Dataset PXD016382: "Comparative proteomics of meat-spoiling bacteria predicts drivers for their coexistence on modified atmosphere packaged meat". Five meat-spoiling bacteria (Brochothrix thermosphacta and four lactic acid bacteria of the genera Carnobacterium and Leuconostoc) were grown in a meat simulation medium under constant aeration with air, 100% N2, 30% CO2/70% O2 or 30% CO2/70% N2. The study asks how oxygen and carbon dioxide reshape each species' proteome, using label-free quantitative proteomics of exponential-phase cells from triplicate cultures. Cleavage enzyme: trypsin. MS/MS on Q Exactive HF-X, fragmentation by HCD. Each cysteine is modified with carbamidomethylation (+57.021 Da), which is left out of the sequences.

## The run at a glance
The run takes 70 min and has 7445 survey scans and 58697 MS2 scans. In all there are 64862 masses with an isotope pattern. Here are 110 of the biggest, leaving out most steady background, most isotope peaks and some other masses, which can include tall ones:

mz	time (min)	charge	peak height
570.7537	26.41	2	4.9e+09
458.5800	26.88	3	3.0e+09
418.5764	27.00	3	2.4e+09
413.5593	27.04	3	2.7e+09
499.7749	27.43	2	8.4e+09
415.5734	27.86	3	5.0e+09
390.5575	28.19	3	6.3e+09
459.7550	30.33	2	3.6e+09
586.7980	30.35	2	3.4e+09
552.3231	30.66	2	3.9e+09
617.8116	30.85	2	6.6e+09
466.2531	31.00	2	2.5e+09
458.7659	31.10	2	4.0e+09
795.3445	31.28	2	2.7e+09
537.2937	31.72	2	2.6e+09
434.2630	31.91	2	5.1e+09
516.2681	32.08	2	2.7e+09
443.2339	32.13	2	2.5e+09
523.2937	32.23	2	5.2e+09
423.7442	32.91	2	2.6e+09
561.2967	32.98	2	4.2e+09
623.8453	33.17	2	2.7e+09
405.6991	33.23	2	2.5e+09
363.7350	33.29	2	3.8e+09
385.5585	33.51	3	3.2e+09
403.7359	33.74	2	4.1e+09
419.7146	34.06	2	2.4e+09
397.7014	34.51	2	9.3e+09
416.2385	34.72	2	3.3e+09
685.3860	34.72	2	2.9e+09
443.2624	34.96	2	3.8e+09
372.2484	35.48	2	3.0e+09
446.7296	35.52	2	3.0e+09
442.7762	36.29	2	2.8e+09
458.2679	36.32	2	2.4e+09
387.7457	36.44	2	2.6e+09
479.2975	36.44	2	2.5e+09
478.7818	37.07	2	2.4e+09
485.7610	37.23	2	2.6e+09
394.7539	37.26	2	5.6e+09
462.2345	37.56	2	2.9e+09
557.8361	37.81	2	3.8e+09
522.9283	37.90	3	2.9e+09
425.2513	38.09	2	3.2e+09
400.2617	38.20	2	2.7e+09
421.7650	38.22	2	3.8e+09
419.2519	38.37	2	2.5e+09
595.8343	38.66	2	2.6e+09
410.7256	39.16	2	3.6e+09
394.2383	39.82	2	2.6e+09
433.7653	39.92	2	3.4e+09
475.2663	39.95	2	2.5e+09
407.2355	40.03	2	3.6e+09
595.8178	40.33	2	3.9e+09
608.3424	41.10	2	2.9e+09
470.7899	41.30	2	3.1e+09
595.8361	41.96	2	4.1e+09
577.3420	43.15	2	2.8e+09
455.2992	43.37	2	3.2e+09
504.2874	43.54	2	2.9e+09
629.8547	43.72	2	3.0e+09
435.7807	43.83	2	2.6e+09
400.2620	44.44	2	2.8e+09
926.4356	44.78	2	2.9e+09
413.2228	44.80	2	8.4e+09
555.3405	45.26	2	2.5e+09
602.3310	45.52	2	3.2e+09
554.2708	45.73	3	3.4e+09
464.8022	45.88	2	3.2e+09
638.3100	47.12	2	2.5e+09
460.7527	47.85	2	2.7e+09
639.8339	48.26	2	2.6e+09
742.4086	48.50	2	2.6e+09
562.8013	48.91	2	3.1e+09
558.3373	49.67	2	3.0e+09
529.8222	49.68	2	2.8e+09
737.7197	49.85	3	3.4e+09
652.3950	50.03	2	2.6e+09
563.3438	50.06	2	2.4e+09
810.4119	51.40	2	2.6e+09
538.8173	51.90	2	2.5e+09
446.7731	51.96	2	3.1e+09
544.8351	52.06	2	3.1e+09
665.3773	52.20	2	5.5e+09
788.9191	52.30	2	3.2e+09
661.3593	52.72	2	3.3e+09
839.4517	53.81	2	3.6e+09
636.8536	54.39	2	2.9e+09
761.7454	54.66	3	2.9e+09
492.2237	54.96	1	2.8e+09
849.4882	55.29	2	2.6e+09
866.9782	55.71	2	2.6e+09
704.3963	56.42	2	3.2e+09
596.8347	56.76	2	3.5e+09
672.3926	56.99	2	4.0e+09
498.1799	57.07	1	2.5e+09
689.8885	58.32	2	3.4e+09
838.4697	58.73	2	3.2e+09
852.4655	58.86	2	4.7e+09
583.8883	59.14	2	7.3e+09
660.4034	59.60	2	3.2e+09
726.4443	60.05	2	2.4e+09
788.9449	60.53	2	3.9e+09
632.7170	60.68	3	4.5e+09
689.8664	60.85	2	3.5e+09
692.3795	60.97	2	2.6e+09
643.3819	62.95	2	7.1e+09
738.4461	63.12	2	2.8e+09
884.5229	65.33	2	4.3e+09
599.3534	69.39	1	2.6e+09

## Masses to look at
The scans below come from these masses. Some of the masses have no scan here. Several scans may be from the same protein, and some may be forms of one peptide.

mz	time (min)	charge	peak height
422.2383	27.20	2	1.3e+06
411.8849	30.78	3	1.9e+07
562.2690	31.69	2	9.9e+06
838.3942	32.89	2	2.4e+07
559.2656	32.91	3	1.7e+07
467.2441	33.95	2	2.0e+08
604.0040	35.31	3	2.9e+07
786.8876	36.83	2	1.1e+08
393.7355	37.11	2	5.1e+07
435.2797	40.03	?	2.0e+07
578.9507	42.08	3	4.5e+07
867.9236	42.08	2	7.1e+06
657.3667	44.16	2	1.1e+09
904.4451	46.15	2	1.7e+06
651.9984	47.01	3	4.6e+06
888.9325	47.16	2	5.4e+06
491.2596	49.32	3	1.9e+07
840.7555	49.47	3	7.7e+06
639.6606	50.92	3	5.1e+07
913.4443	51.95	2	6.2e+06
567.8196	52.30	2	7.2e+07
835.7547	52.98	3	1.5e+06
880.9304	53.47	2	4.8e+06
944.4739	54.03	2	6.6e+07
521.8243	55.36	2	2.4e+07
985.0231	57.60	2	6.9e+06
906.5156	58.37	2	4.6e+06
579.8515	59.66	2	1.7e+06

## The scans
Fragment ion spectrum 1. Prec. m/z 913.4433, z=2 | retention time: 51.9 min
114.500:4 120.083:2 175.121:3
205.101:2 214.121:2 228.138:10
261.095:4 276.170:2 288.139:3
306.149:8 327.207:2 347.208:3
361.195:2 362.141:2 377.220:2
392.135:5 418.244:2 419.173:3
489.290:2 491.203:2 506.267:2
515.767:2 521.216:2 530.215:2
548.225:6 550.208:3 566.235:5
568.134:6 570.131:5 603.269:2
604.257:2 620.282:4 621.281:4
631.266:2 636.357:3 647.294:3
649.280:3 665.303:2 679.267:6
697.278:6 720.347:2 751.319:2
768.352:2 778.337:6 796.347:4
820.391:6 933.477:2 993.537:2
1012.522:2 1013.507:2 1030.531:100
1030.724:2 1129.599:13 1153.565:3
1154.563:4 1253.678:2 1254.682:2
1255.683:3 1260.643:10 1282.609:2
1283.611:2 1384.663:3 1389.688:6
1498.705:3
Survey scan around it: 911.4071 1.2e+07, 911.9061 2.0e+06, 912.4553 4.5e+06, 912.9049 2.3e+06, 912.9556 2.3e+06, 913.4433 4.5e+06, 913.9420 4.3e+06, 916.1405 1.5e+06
Sequences that fit:
- FGTMEMVPLGQEETTR: 99%
From: Formamidopyrimidine-DNA glycosylase (mutM, A0A1D2JZZ8)
Fragment ions: 120.083 immonium F, 175.121 y1, 205.101 b2, 261.095 internal ME, 276.170 y2, 288.139 b3-H2O, 306.149 b3, 362.141 internal TME, 377.220 y3, 392.135 internal MEM, 491.203 internal MEMV, 506.267 y4, 515.767 y9++, 548.225 b5-H2O, 566.235 b5, 679.267 b6-H2O, 697.278 b6, 768.352 a7, 778.337 b7-H2O, 796.347 b7, 820.391 y7, 933.477 y8, 1012.522 y9-H2O, 1013.507 y9-NH3, 1030.531 y9, 1129.599 y10, 1260.643 y11, 1389.688 y12
Likely interfering peptide: INVNTECQEVFAAATR (2+, m/z 911.95): 228.138 b2, 327.207 b3, 347.208 y3, 418.244 y4, 636.357 y6

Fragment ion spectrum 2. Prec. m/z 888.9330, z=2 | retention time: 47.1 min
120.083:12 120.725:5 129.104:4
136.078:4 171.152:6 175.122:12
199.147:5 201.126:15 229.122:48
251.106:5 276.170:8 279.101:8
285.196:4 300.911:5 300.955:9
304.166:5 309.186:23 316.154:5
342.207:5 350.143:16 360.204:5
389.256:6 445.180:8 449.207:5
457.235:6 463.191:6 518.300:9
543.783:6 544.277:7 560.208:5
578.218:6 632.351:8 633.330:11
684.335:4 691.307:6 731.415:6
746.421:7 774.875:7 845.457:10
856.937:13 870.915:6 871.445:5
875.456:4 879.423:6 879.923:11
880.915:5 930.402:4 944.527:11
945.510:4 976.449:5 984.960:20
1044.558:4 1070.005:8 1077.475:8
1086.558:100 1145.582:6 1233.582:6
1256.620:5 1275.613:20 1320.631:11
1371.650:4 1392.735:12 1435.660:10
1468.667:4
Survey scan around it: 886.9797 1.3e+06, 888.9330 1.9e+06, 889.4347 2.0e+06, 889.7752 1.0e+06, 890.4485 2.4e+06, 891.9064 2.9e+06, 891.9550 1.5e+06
Sequences that fit:
- VEIDSM(ox)PNELDEITR: 99%
From: Chaperone protein ClpB (clpB, A0A1D2LWE4)
Fragment ions: 175.122 y1, 201.126 a2, 229.122 b2, 276.170 y2, 316.154 internal IDS, 342.207 b3, 389.256 y3, 457.235 b4, 463.191 internal IDSM(ox), 518.300 y4, 543.783 y9++, 633.330 y5, 691.307 b6, 746.421 y6, 774.875 y13++, 856.937 p-CH4SO++, 875.456 y7, 879.923 p-H2O++, 1086.558 y9, 1320.631 y11, 1371.650 y12-CH4SO, 1435.660 y12

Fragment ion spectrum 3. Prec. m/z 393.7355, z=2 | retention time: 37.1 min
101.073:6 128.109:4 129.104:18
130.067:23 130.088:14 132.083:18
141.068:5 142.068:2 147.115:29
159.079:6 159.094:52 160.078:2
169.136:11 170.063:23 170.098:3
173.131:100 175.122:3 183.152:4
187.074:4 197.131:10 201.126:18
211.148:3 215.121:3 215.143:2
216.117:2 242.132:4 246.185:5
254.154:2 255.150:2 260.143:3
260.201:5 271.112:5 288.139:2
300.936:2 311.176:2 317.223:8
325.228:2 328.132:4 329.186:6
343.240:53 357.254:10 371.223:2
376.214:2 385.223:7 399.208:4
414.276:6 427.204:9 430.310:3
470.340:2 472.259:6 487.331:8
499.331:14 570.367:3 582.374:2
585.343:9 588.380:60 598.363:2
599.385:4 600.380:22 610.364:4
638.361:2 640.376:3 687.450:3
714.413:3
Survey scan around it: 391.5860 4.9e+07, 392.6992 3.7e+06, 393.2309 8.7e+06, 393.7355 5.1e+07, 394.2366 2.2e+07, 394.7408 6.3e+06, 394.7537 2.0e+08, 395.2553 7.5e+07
Sequences that fit:
- WTGVPVK: 99%
From: Chaperone protein ClpB (clpB, A0A1D2LWE4)
Fragment ions: 129.104 y1-H2O, 130.088 y1-NH3, 147.115 y1, 159.094 immonium W, 246.185 y2, 254.154 internal GVP, 260.143 a2, 288.139 b2, 325.228 y3-H2O, 343.240 y3, 385.223 p-NH3++, 499.331 y5, 582.374 y6-H2O, 600.380 y6
Likely interfering peptide: ADELPIK (2+, m/z 393.23): 187.074 b2, 260.201 y2, 357.254 y3, 470.340 y4, 599.385 y5, 714.413 y6

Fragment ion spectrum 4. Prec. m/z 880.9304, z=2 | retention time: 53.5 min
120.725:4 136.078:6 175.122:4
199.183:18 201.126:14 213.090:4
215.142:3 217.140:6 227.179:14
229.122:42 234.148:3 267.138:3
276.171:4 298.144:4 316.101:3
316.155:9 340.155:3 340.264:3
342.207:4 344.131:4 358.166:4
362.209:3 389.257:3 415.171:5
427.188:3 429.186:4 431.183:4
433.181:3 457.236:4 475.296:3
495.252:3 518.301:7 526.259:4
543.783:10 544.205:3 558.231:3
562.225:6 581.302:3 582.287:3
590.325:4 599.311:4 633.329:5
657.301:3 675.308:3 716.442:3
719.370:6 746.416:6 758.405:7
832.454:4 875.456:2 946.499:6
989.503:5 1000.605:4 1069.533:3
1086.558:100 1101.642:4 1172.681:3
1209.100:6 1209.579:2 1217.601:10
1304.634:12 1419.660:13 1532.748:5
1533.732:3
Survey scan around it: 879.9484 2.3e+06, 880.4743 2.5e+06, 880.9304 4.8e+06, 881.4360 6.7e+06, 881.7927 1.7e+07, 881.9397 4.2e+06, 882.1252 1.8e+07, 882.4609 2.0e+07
Compared with scan 2, the neutral mass is about 16.01 Da lighter. Recurring here: that scan's y2, y3, y4, y5, y6, y7, y9 and y9++. Moved by the same mass: scan 2's b6 to 675.308, y11 to 1304.634, y12 to 1419.660.
Sequences that fit:
- VEIDSMPNELDEITR: 90%
From: Chaperone protein ClpB (clpB, A0A1D2LWE4)
Fragment ions: 175.122 y1, 201.126 a2, 215.142 internal IT, 229.122 b2, 276.171 y2, 298.144 internal IDS-H2O, 316.155 internal IDS, 340.155 internal EID-H2O, 342.207 b3, 358.166 internal EID, 389.257 y3, 457.236 b4, 495.252 y8++, 518.301 y4, 526.259 b5-H2O, 543.783 y9++, 633.329 y5, 657.301 b6-H2O, 675.308 b6, 746.416 y6, 875.456 y7, 989.503 y8, 1069.533 y9-NH3, 1086.558 y9, 1217.601 y10, 1304.634 y11, 1419.660 y12, 1532.748 y13
Likely interfering peptide: IILATTEHTLDSCELNLEDIQSK (3+, m/z 881.79): 227.179 b2, 234.148 y2, 340.264 b3, 362.209 y3, 475.296 y4, 590.325 y5, 719.370 y6, 832.454 y7, 946.499 y8

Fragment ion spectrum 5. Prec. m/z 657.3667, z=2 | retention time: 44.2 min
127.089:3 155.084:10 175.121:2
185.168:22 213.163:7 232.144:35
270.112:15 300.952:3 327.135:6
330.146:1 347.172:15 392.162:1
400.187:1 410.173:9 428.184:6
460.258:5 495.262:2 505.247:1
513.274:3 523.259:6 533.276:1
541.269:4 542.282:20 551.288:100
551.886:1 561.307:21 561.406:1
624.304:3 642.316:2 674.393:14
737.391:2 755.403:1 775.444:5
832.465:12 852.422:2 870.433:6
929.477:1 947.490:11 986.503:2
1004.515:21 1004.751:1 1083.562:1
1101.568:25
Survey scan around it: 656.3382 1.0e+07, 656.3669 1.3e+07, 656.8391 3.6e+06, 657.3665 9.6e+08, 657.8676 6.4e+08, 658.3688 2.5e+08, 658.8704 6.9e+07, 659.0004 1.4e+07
Sequences that fit: none found

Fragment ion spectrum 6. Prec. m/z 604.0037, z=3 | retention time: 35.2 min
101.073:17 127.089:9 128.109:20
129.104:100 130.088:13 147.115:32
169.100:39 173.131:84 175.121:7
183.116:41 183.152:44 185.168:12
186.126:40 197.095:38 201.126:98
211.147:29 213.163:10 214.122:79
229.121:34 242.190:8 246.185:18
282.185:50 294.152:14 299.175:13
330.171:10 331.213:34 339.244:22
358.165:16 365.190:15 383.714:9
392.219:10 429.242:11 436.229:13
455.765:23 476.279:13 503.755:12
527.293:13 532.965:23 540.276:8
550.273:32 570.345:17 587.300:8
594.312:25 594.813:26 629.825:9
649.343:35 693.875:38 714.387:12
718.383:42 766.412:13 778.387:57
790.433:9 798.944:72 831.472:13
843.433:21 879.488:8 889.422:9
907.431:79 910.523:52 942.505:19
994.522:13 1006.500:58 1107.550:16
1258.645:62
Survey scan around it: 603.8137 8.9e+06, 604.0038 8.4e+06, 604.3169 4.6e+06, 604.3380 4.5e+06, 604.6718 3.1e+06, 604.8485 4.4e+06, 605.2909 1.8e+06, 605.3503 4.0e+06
Sequences that fit:
- VNPIKPSNELNQTEVK: 99%
From: Formamidopyrimidine-DNA glycosylase (mutM, A0A1D2JZZ8)
Fragment ions: 101.073 immonium Q, 129.104 y1-H2O, 130.088 y1-NH3, 147.115 y1, 186.126 a2, 197.095 b2-NH3, 214.122 b2, 246.185 y2, 294.152 b3-NH3, 330.171 internal TEV, 339.244 internal PIK, 476.279 y4, 532.965 y14+++, 629.825 y11++, 693.875 y12++, 718.383 y6, 790.433 y14-NH3++, 798.944 y14++, 831.472 y7, 942.505 y8-H2O, 1258.645 y11
Likely interfering peptide: VTVEEVNAAM(ox)K (2+, m/z 603.81): 201.126 b2, 365.190 y3, 429.242 b4, 436.229 y4, 550.273 y5, 649.343 y6, 778.387 y7, 907.431 y8, 1006.500 y9, 1107.550 y10

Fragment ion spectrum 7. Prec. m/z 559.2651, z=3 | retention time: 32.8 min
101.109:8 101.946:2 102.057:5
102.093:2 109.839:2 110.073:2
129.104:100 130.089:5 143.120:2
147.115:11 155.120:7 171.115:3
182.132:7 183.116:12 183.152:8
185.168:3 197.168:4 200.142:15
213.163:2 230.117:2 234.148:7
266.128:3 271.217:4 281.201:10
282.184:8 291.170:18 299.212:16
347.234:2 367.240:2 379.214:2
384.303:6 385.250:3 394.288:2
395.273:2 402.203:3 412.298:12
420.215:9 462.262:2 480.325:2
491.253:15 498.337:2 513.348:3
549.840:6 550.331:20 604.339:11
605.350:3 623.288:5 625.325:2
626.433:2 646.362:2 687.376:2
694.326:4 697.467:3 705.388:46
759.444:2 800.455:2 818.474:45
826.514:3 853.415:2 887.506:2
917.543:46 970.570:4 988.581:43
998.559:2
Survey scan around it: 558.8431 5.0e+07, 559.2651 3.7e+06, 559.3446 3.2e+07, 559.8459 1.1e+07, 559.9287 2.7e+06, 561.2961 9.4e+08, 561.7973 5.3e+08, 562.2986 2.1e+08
Sequences that fit:
- HQLEDAENNYDLSK: 90%
From: Chaperone protein ClpB (clpB, A0A1D2LWE4)
Fragment ions: 101.109 immonium K, 102.057 immonium E, 110.073 immonium H, 129.104 y1-H2O, 130.089 y1-NH3, 147.115 y1, 234.148 y2, 266.128 b2, 347.234 y3, 379.214 b3, 462.262 y4, 623.288 b5, 625.325 y5, 694.326 b6, 853.415 y7
Likely interfering peptide: KAVITLAEGSK (2+, m/z 558.84): 200.142 b2, 291.170 y3, 299.212 b3, 412.298 b4, 420.215 y4, 491.253 y5, 513.348 b5, 604.339 y6, 626.433 b6, 697.467 b7, 705.388 y7, 818.474 y8, 826.514 b8, 917.543 y9, 970.570 b10, 988.581 y10

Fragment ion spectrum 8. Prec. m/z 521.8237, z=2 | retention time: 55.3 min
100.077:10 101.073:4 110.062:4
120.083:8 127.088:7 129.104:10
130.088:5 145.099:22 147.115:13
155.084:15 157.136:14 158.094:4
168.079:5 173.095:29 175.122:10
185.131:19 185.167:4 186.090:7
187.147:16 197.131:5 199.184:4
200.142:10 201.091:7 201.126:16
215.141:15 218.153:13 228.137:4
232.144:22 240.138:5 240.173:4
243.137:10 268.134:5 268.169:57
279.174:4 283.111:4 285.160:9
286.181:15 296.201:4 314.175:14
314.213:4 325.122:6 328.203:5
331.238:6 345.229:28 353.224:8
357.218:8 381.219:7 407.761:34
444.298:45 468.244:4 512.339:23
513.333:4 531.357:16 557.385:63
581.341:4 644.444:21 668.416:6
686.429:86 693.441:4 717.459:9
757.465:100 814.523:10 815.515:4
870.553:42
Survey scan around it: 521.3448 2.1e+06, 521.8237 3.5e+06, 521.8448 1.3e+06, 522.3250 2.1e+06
Sequences that fit:
- ATLAELVIGR: 99%
From: Formamidopyrimidine-DNA glycosylase (mutM, A0A1D2JZZ8)
Fragment ions: 145.099 a2, 155.084 b2-H2O, 157.136 internal LA-CO, 158.094 y1-NH3, 173.095 b2, 175.122 y1, 185.131 internal LA, 187.147 internal TL-CO, 197.131 internal TL-H2O, 201.091 internal AE, 215.141 internal TL, 232.144 y2, 243.137 internal EL, 268.169 b3-H2O, 286.181 b3, 314.175 internal LAE, 328.203 y3-NH3, 345.229 y3, 357.218 b4, 444.298 y4, 557.385 y5, 581.341 b6-H2O, 668.416 y6-H2O, 686.429 y6, 757.465 y7, 870.553 y8
Likely interfering peptide: QGVILSIIAK (2+, m/z 521.35): 147.115 y1, 186.090 b2, 218.153 y2, 285.160 b3, 331.238 y3, 531.357 y5, 644.444 y6

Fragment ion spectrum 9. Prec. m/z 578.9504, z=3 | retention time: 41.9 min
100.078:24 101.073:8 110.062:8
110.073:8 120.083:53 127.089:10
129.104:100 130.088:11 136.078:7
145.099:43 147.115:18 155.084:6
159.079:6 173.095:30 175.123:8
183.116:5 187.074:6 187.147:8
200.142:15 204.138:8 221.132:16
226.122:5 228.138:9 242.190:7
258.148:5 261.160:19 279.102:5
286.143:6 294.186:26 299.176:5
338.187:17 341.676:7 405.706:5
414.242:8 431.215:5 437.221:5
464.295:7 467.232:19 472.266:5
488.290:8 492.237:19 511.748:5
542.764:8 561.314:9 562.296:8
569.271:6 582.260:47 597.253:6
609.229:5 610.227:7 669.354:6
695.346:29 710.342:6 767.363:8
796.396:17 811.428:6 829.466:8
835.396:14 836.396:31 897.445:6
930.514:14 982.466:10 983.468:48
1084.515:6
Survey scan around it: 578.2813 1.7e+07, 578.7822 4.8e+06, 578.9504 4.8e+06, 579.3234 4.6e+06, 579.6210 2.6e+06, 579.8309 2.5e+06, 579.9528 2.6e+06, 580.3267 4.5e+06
Sequences that fit:
- GELHCIGATTLDEYR: 99%
From: Chaperone protein ClpB (clpB, A0A1D2LWE4)
Fragment ions: 110.073 immonium H, 136.078 immonium Y, 159.079 a2, 175.123 y1, 187.074 b2, 338.187 y2, 437.221 b4, 467.232 y3, 511.748 b10-H2O++, 582.260 y4, 597.253 b5, 695.346 y5, 710.342 b6, 767.363 b7, 796.396 y6, 897.445 y7

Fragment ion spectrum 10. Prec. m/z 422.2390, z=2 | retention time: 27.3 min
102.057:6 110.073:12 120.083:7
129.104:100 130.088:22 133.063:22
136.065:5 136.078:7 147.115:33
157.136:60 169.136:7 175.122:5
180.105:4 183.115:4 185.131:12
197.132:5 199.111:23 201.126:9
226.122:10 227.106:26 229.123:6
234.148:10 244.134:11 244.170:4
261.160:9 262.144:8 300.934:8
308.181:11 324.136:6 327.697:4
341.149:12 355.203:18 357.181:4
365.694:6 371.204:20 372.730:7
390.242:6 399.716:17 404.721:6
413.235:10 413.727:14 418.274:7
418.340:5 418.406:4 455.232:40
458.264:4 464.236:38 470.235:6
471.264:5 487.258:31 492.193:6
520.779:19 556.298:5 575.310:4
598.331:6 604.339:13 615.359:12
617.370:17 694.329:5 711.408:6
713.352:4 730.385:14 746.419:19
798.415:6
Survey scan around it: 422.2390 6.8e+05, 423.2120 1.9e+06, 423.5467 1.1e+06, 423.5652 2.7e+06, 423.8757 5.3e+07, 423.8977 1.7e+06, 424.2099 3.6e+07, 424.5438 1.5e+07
Sequences that fit:
- PENLKDK: 99%
From: Chaperone protein ClpB (clpB, A0A1D2LWE4)
Fragment ions: 102.057 immonium E, 129.104 y1-H2O, 130.088 y1-NH3, 147.115 y1, 199.111 a2, 227.106 b2, 244.134 y2-H2O, 262.144 y2, 341.149 b3, 357.181 internal ENL, 390.242 y3, 413.235 p-H2O++, 413.727 p-NH3++, 471.264 internal NLKD, 617.370 y5, 746.419 y6

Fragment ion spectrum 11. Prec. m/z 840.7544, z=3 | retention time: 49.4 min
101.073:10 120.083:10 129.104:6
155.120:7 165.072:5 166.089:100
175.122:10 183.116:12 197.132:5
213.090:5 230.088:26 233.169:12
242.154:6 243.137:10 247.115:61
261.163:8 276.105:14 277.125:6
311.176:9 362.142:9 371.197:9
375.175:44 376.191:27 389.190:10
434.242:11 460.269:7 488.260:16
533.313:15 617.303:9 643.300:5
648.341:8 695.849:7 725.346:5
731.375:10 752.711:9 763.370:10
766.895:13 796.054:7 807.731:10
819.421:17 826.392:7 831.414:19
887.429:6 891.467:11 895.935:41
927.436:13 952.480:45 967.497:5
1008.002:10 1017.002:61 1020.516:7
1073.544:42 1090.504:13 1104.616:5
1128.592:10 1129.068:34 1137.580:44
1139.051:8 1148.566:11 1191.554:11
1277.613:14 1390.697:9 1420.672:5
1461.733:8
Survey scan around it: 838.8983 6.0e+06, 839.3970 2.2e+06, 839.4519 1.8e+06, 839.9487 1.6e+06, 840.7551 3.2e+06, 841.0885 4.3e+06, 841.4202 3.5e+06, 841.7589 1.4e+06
Sequences that fit:
- VM(ox)QLEIEEAALEQEKDDVSATR: 99%
From: Chaperone protein ClpB (clpB, A0A1D2LWE4)
Fragment ions: 101.073 immonium Q, 175.122 y1, 183.116 b2-CH4SO, 242.154 internal QL, 243.137 internal LE, 247.115 b2, 276.105 internal M(ox)Q, 311.176 b3-CH4SO, 371.197 internal QLE, 375.175 b3, 389.190 internal M(ox)QL, 434.242 y4, 460.269 a4, 488.260 b4, 533.313 y5, 617.303 b5, 648.341 y6, 695.849 y12++, 731.375 y13++, 763.370 y7, 766.895 y14++, 807.731 y21+++, 819.421 p-CH4SO+++, 831.414 y15++, 887.429 y16-NH3++, 891.467 y8, 895.935 y16++, 952.480 y17++, 1008.002 y18-H2O++, 1017.002 y18++, 1020.516 y9, 1073.544 y19++, 1129.068 y20-NH3++, 1137.580 y20++, 1148.566 y10, 1277.613 y11, 1390.697 y12, 1461.733 y13
Likely interfering peptide: IFDLTYTTSDSTTSK (2+, m/z 840.42): 261.163 b2, 376.191 b3, 725.346 y7, 826.392 y8, 927.436 y9, 1090.504 y10, 1191.554 y11

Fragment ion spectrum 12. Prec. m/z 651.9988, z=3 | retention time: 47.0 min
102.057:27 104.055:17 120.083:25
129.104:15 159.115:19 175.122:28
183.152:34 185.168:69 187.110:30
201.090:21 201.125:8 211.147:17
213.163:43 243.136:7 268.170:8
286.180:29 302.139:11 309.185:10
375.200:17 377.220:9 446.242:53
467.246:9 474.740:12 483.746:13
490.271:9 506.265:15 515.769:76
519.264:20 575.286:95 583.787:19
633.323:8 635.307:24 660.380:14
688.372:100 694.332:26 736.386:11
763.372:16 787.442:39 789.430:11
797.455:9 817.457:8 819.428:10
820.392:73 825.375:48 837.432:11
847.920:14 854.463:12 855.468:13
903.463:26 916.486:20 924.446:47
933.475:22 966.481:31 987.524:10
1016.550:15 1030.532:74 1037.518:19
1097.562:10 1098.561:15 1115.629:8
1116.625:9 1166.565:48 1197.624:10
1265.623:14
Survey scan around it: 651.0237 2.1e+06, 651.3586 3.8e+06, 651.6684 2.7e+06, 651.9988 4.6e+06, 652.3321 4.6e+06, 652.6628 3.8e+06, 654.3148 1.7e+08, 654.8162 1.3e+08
Against scan 1, the neutral mass is about 128.10 Da heavier. Recurring here: that scan's y1, y3, y4, y7, y8, y9 and y9++. Shifted by that mass: scan 1's b5 to 694.332 (b6 here), b6 to 825.375 (b7 here), b7 to 924.446 (b8 here).
Sequences that fit:
- KFGTMEMVPLGQEETTR: 90%
From: Formamidopyrimidine-DNA glycosylase (mutM, A0A1D2JZZ8)
Fragment ions: 102.057 immonium E, 104.055 immonium M, 120.083 immonium F, 175.122 y1, 268.170 internal PLG, 377.220 y3, 467.246 y8++, 506.265 y4, 515.769 y9++, 635.307 y5, 694.332 b6, 763.372 y6, 820.392 y7, 825.375 b7, 924.446 b8, 933.475 y8, 1030.532 y9
Likely interfering peptide: SVVINEAVDLSR (2+, m/z 651.37): 187.110 b2, 286.180 b3, 490.271 y4, 660.380 y6, 903.463 y8, 1016.550 y9, 1115.629 y10

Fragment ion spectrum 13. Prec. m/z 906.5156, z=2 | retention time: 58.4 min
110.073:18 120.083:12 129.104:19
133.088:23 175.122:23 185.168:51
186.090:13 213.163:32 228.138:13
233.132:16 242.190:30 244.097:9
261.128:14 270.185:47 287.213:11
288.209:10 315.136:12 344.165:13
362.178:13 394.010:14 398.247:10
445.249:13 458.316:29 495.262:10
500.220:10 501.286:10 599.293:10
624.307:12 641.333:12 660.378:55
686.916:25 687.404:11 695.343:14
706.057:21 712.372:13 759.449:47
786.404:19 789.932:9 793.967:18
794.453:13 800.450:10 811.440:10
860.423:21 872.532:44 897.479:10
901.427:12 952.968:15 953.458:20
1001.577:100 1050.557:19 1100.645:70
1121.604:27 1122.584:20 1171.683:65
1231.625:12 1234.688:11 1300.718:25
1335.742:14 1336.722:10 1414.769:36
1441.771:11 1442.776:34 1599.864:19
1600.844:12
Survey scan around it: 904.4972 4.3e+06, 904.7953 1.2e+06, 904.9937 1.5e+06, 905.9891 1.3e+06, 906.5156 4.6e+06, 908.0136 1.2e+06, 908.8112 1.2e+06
Sequences that fit:
- VIGQNEAVELVSDAVIR: 90%
From: Chaperone protein ClpB (clpB, A0A1D2LWE4)
Fragment ions: 175.122 y1, 185.168 a2, 186.090 internal GQ, 213.163 b2, 242.190 a3, 244.097 internal NE, 270.185 b3, 288.209 y2, 315.136 internal NEA, 398.247 b4, 458.316 y4, 495.262 b5-NH3, 501.286 y9++, 624.307 b6-NH3, 641.333 b6, 660.378 y6, 695.343 b7-NH3, 712.372 b7, 759.449 y7, 811.440 b8, 872.532 y8, 1001.577 y9, 1100.645 y10, 1171.683 y11, 1300.718 y12, 1414.769 y13, 1599.864 y15

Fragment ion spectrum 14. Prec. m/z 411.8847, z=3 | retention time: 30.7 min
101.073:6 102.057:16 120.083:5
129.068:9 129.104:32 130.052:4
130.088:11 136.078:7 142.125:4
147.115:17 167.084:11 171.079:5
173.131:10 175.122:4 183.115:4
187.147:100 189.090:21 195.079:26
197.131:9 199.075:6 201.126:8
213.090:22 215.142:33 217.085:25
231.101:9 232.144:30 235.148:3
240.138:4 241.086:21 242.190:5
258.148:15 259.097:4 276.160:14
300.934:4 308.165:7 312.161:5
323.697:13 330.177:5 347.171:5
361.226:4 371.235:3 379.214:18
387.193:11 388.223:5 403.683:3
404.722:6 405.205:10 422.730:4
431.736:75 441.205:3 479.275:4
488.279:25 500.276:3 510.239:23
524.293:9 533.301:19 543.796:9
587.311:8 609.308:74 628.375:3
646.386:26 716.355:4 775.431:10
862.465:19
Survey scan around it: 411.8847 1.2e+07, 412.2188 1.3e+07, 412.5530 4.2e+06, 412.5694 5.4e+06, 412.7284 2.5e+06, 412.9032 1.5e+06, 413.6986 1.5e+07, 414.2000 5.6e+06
Sequences that fit:
- EELSELKEEK: 99%
From: Chaperone protein ClpB (clpB, A0A1D2LWE4)
Fragment ions: 102.057 a1, 129.104 y1-H2O, 130.088 y1-NH3, 147.115 y1, 231.101 a2, 241.086 b2-H2O, 258.148 y2-H2O, 259.097 b2, 276.160 y2, 323.697 y5++, 371.235 internal ELK, 379.214 y6-H2O++, 387.193 y3-H2O, 388.223 y6++, 405.205 y3, 422.730 y7-H2O++, 431.736 y7++, 441.205 b4-H2O, 479.275 y8-H2O++, 488.279 y8++, 500.276 internal ELKE, 533.301 y4, 543.796 y9-H2O++, 628.375 y5-H2O, 646.386 y5, 775.431 y6, 862.465 y7

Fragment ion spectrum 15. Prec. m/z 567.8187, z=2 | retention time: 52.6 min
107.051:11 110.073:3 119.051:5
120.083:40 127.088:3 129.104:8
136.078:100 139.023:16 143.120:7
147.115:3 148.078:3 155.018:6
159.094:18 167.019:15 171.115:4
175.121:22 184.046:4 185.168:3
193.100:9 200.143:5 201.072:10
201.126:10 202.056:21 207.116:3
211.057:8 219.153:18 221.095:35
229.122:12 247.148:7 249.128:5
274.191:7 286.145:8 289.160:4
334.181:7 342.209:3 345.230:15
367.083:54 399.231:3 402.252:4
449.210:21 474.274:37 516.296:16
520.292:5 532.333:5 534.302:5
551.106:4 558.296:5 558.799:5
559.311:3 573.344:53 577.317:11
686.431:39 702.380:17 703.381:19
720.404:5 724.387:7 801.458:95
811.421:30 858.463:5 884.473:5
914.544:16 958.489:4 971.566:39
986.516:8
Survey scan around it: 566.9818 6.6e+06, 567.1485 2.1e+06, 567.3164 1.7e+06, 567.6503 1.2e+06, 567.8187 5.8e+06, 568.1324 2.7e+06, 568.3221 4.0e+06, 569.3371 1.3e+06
Sequences that fit:
- YGIDLVEAVR: 99%
From: Chaperone protein ClpB (clpB, A0A1D2LWE4)
Fragment ions: 136.078 immonium Y, 143.120 internal GI-CO, 171.115 internal GI, 175.121 y1, 193.100 a2, 201.126 internal ID-CO, 221.095 b2, 229.122 internal ID, 274.191 y2, 286.145 internal GID, 334.181 b3, 342.209 internal IDL, 345.230 y3, 399.231 internal GIDL, 449.210 b4, 474.274 y4, 559.311 p-NH3++, 573.344 y5, 686.431 y6, 801.458 y7, 914.544 y8, 971.566 y9
Likely interfering peptide: KILSYDYLWNQVR (3+, m/z 566.65): 402.252 y3, 516.296 y4, 702.380 y5, 720.404 b6

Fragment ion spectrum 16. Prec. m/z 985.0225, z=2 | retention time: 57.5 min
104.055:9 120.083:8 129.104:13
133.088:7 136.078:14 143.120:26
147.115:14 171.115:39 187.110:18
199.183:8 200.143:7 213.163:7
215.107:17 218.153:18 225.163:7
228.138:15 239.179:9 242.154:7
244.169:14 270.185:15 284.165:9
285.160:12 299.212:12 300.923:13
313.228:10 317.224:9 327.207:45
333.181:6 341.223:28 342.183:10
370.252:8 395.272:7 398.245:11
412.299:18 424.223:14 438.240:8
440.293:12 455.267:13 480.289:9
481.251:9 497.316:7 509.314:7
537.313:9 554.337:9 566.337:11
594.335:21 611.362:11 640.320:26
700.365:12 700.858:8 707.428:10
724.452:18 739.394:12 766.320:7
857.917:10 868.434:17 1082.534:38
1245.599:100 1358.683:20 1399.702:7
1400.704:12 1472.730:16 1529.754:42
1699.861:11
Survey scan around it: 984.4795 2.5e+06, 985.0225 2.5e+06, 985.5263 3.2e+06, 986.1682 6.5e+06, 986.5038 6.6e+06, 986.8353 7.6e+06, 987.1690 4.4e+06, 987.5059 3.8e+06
Sequences that fit:
- AVVGLGNIYVDEVCYVAK: 99%
From: Formamidopyrimidine-DNA glycosylase (mutM, A0A1D2JZZ8)
Fragment ions: 129.104 y1-H2O, 136.078 immonium Y, 143.120 a2, 147.115 y1, 171.115 b2, 187.110 internal VD-CO, 200.143 y2-H2O, 215.107 internal VD, 218.153 y2, 228.138 internal NI, 270.185 b3, 285.160 internal LGN, 299.212 y3-H2O, 317.224 y3, 327.207 b4, 342.183 internal GLGN, 398.245 internal LGNI, 412.299 a5, 440.293 b5, 480.289 y4, 497.316 b6, 594.335 b7-NH3, 611.362 b7, 640.320 y5, 724.452 b8, 739.394 y6, 868.434 y7, 1082.534 y9, 1245.599 y10, 1358.683 y11, 1472.730 y12, 1529.754 y13, 1699.861 y15

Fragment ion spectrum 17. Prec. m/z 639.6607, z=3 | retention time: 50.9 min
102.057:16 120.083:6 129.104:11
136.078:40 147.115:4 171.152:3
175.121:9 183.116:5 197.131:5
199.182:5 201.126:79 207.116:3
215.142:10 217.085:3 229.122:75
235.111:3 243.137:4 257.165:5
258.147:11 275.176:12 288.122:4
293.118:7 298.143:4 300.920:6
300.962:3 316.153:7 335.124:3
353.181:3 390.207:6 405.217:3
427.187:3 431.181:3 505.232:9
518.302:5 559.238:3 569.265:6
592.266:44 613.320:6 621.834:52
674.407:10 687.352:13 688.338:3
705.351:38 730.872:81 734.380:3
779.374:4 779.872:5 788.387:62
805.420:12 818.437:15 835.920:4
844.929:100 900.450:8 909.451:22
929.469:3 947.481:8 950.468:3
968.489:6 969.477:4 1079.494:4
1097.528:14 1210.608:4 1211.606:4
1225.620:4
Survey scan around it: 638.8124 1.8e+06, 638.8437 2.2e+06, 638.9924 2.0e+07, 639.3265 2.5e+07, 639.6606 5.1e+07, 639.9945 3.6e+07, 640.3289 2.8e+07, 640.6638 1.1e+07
Relative to scan 4, the neutral mass is about 156.11 Da heavier. Recurring here: scan 4's b2 and y1. Moved by the same mass, divided by the ion's charge: scan 4's y4 to 674.407 (y5 here), y9++ to 621.834 (y10++ here).
Sequences that fit:
- VEIDSMPNELDEITRR: 99%
From: Chaperone protein ClpB (clpB, A0A1D2LWE4)
Fragment ions: 102.057 immonium E, 175.121 y1, 197.131 internal IT-H2O, 201.126 a2, 215.142 internal IT, 229.122 b2, 243.137 internal EI, 298.143 internal IDS-H2O, 316.153 internal IDS, 569.265 internal PNELD, 613.320 y10-NH3++, 621.834 y10++, 674.407 y5, 687.352 y11++, 730.872 y12++, 779.374 y13-H2O++, 779.872 y13-NH3++, 788.387 y13++, 835.920 y14-H2O++, 844.929 y14++, 900.450 y15-H2O++, 909.451 y15++
Likely interfering peptide: FKEISEAYEILSDDQK (3+, m/z 638.99): 147.115 y1, 275.176 y2, 390.207 y3, 405.217 b3, 505.232 y4, 518.302 b4, 592.266 y5, 705.351 y6, 734.380 b6, 805.420 b7, 818.437 y7, 947.481 y8, 968.489 b8, 1097.528 b9, 1210.608 b10

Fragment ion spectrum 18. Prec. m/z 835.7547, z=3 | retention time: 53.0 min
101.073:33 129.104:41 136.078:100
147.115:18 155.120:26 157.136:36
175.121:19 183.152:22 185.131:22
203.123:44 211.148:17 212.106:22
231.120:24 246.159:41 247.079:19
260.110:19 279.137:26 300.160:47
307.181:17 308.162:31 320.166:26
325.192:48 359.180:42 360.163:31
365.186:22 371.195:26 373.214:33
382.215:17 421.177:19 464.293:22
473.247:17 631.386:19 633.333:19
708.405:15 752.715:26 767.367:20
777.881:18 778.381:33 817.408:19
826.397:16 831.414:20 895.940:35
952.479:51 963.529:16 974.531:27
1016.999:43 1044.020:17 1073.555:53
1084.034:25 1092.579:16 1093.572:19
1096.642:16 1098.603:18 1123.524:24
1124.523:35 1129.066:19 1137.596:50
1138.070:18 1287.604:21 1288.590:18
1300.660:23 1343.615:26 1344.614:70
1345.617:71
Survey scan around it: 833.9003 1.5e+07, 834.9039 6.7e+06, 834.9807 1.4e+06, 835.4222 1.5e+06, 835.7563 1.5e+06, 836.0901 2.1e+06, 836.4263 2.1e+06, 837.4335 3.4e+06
Sequences that fit:
- VMQLEIEEAALEQEKDDVSATR as its M+1 isotope: 60%
- VMQ(deam)LEIEEAALEQEKDDVSATR: 25%
From: Chaperone protein ClpB (clpB, A0A1D2LWE4)
Fragment ions, taking the likeliest candidate: 101.073 immonium Q, 175.121 y1, 203.123 a2, 231.120 b2, 359.180 b3, 831.414 y15++, 895.940 y16++, 952.479 y17++, 1016.999 y18++, 1129.066 y20-NH3++

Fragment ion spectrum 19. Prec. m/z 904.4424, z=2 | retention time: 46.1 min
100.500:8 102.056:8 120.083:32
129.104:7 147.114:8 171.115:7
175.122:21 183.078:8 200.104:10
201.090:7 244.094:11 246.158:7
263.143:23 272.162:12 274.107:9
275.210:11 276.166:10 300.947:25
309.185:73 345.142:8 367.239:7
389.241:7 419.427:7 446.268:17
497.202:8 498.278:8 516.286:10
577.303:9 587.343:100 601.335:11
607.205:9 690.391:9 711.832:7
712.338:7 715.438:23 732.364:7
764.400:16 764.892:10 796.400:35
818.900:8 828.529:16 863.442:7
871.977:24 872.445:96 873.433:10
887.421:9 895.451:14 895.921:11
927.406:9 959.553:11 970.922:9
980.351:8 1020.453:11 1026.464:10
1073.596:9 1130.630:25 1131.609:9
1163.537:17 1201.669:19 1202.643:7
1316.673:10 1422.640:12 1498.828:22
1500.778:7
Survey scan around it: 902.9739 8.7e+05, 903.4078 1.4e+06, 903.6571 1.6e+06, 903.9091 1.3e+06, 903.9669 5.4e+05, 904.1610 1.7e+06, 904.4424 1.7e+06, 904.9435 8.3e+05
Sequences that fit:
- TDGAM(ox)DAGNMLKPMLAR: 99%
From: Chaperone protein ClpB (clpB, A0A1D2LWE4)
Fragment ions: 175.122 y1, 244.094 internal DGA, 246.158 y2, 274.107 b3, 345.142 b4, 587.343 y5, 601.335 y11++, 607.205 b6, 715.438 y6, 732.364 y13++, 764.400 y15-CH4SO++, 796.400 y15++, 828.529 y7, 895.921 p-NH3++, 959.553 y8, 980.351 b10, 1073.596 y9, 1130.630 y10, 1201.669 y11, 1316.673 y12

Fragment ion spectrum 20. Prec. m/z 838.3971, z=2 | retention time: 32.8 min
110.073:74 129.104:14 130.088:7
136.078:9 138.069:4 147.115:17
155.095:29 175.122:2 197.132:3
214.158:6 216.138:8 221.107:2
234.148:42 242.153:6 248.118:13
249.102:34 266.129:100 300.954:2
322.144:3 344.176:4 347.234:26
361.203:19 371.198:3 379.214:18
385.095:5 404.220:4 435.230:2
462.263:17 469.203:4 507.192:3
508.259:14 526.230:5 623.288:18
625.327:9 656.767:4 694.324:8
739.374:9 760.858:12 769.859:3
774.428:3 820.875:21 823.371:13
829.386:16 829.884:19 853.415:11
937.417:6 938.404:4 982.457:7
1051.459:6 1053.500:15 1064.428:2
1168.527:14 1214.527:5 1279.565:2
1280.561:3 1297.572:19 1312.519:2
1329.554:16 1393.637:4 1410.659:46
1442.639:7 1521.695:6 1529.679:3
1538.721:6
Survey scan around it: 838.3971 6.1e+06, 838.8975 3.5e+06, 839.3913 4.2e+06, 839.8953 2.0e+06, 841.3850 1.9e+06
The same neutral mass as scan 7, at another charge and at about the same time. Shared peaks include that scan's b5, b6, y1, y2, y3, y4, y5 and y7.
Sequences that fit:
- HQLEDAENNYDLSK: 99%
From: Chaperone protein ClpB (clpB, A0A1D2LWE4)
Fragment ions: 110.073 immonium H, 129.104 y1-H2O, 130.088 y1-NH3, 136.078 immonium Y, 147.115 y1, 214.158 internal QL-CO, 216.138 y2-H2O, 234.148 y2, 242.153 internal QL, 248.118 b2-H2O, 249.102 b2-NH3, 266.129 b2, 347.234 y3, 361.203 b3-H2O, 371.198 internal QLE, 379.214 b3, 462.263 y4, 507.192 internal NNYD, 508.259 b4, 526.230 b9++, 623.288 b5, 625.327 y5, 656.767 b11-NH3++, 694.324 b6, 739.374 y6, 760.858 y13-H2O++, 769.859 y13++, 823.371 b7, 829.386 p-H2O++, 829.884 p-NH3++, 853.415 y7, 937.417 b8, 982.457 y8, 1051.459 b9, 1053.500 y9, 1168.527 y10, 1214.527 b10, 1279.565 y11-H2O, 1280.561 y11-H2O iso1, 1297.572 y11, 1312.519 b11-NH3, 1329.554 b11, 1393.637 y12-NH3, 1410.659 y12, 1442.639 b12, 1521.695 y13-NH3, 1529.679 b13, 1538.721 y13

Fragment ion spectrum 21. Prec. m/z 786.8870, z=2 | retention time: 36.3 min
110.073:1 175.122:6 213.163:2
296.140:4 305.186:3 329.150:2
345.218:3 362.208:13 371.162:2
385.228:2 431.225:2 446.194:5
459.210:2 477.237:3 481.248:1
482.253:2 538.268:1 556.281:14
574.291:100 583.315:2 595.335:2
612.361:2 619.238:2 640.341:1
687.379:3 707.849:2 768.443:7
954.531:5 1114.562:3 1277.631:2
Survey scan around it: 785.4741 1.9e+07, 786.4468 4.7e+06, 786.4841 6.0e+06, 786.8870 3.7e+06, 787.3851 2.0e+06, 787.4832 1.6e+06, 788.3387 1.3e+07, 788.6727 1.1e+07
Sequences that fit:
- GTHYCPACQPLLR: 90%
From: Formamidopyrimidine-DNA glycosylase (mutM, A0A1D2JZZ8)
Fragment ions: 110.073 immonium H, 175.122 y1, 296.140 b3, 459.210 b4, 619.238 b5, 707.849 y11++, 954.531 y8, 1114.562 y9, 1277.631 y10

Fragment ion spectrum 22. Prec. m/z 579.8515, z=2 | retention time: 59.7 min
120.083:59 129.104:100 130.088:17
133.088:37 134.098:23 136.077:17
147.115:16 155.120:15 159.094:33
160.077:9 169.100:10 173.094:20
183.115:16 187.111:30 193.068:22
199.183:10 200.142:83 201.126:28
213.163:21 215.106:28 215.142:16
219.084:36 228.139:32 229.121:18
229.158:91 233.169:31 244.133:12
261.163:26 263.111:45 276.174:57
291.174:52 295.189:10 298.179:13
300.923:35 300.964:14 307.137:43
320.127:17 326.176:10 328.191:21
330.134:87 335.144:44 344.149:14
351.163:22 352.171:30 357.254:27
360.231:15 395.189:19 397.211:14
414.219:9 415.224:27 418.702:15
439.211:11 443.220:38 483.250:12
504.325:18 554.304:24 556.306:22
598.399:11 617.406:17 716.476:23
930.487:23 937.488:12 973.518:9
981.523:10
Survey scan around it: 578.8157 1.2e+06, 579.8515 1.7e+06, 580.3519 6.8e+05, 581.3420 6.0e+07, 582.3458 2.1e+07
Sequences that fit:
- VDDIVLFKPL: 99%
From: Chaperone protein ClpB (clpB, A0A1D2LWE4)
Fragment ions: 120.083 immonium F, 187.111 a2, 215.106 b2, 229.158 y2, 328.191 internal DIV, 330.134 b3, 344.149 internal DDI, 357.254 y3, 360.231 internal VLF, 415.224 a4, 443.220 b4, 504.325 y4, 617.406 y5, 716.476 y6

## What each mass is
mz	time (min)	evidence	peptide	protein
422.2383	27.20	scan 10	PENLKDK	clpB
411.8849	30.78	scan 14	EELSELKEEK	clpB
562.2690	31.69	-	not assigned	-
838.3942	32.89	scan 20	HQLEDAENNYDLSK	clpB
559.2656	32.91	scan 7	HQLEDAENNYDLSK	clpB
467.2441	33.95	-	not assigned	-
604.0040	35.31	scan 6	VNPIKPSNELNQTEVK	mutM
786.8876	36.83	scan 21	GTHYCPACQPLLR	mutM
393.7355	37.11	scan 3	WTGVPVK	clpB
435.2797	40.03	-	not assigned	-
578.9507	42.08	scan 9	GELHCIGATTLDEYR	clpB
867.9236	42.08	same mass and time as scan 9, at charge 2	GELHCIGATTLDEYR	clpB
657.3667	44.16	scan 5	not assigned	-
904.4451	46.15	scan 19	TDGAM(ox)DAGNMLKPMLAR	clpB
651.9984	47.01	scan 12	KFGTMEMVPLGQEETTR	mutM
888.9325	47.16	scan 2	VEIDSM(ox)PNELDEITR	clpB
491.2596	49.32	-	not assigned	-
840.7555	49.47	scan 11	VM(ox)QLEIEEAALEQEKDDVSATR	clpB
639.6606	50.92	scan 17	VEIDSMPNELDEITRR	clpB
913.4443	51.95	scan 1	FGTMEMVPLGQEETTR	mutM
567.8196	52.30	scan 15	YGIDLVEAVR	clpB
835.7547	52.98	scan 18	VMQLEIEEAALEQEKDDVSATR as its M+1 isotope (uncertain)	clpB
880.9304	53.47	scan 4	VEIDSMPNELDEITR	clpB
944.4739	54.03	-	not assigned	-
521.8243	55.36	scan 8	ATLAELVIGR	mutM
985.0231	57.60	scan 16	AVVGLGNIYVDEVCYVAK	mutM
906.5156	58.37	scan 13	VIGQNEAVELVSDAVIR	clpB
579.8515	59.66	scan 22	VDDIVLFKPL	clpB

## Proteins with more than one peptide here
- Scans 1, 6, 8, 12, 16 and 21: 6 peptides of Formamidopyrimidine-DNA glycosylase (mutM, A0A1D2JZZ8). These scans cover residues 12-21, 112-128, 167-200 and 264-276 of its 277 residues.
- Scans 2, 3, 4, 7, 9, 10, 11, 13, 14, 15, 17, 18, 19, 20 and 22: 12 peptides of Chaperone protein ClpB (clpB, A0A1D2LWE4). These scans cover residues 163-172, 228-234, 288-319, 402-439, 445-454, 483-496, 545-551, 572-588 and 760-769 of its 862 residues.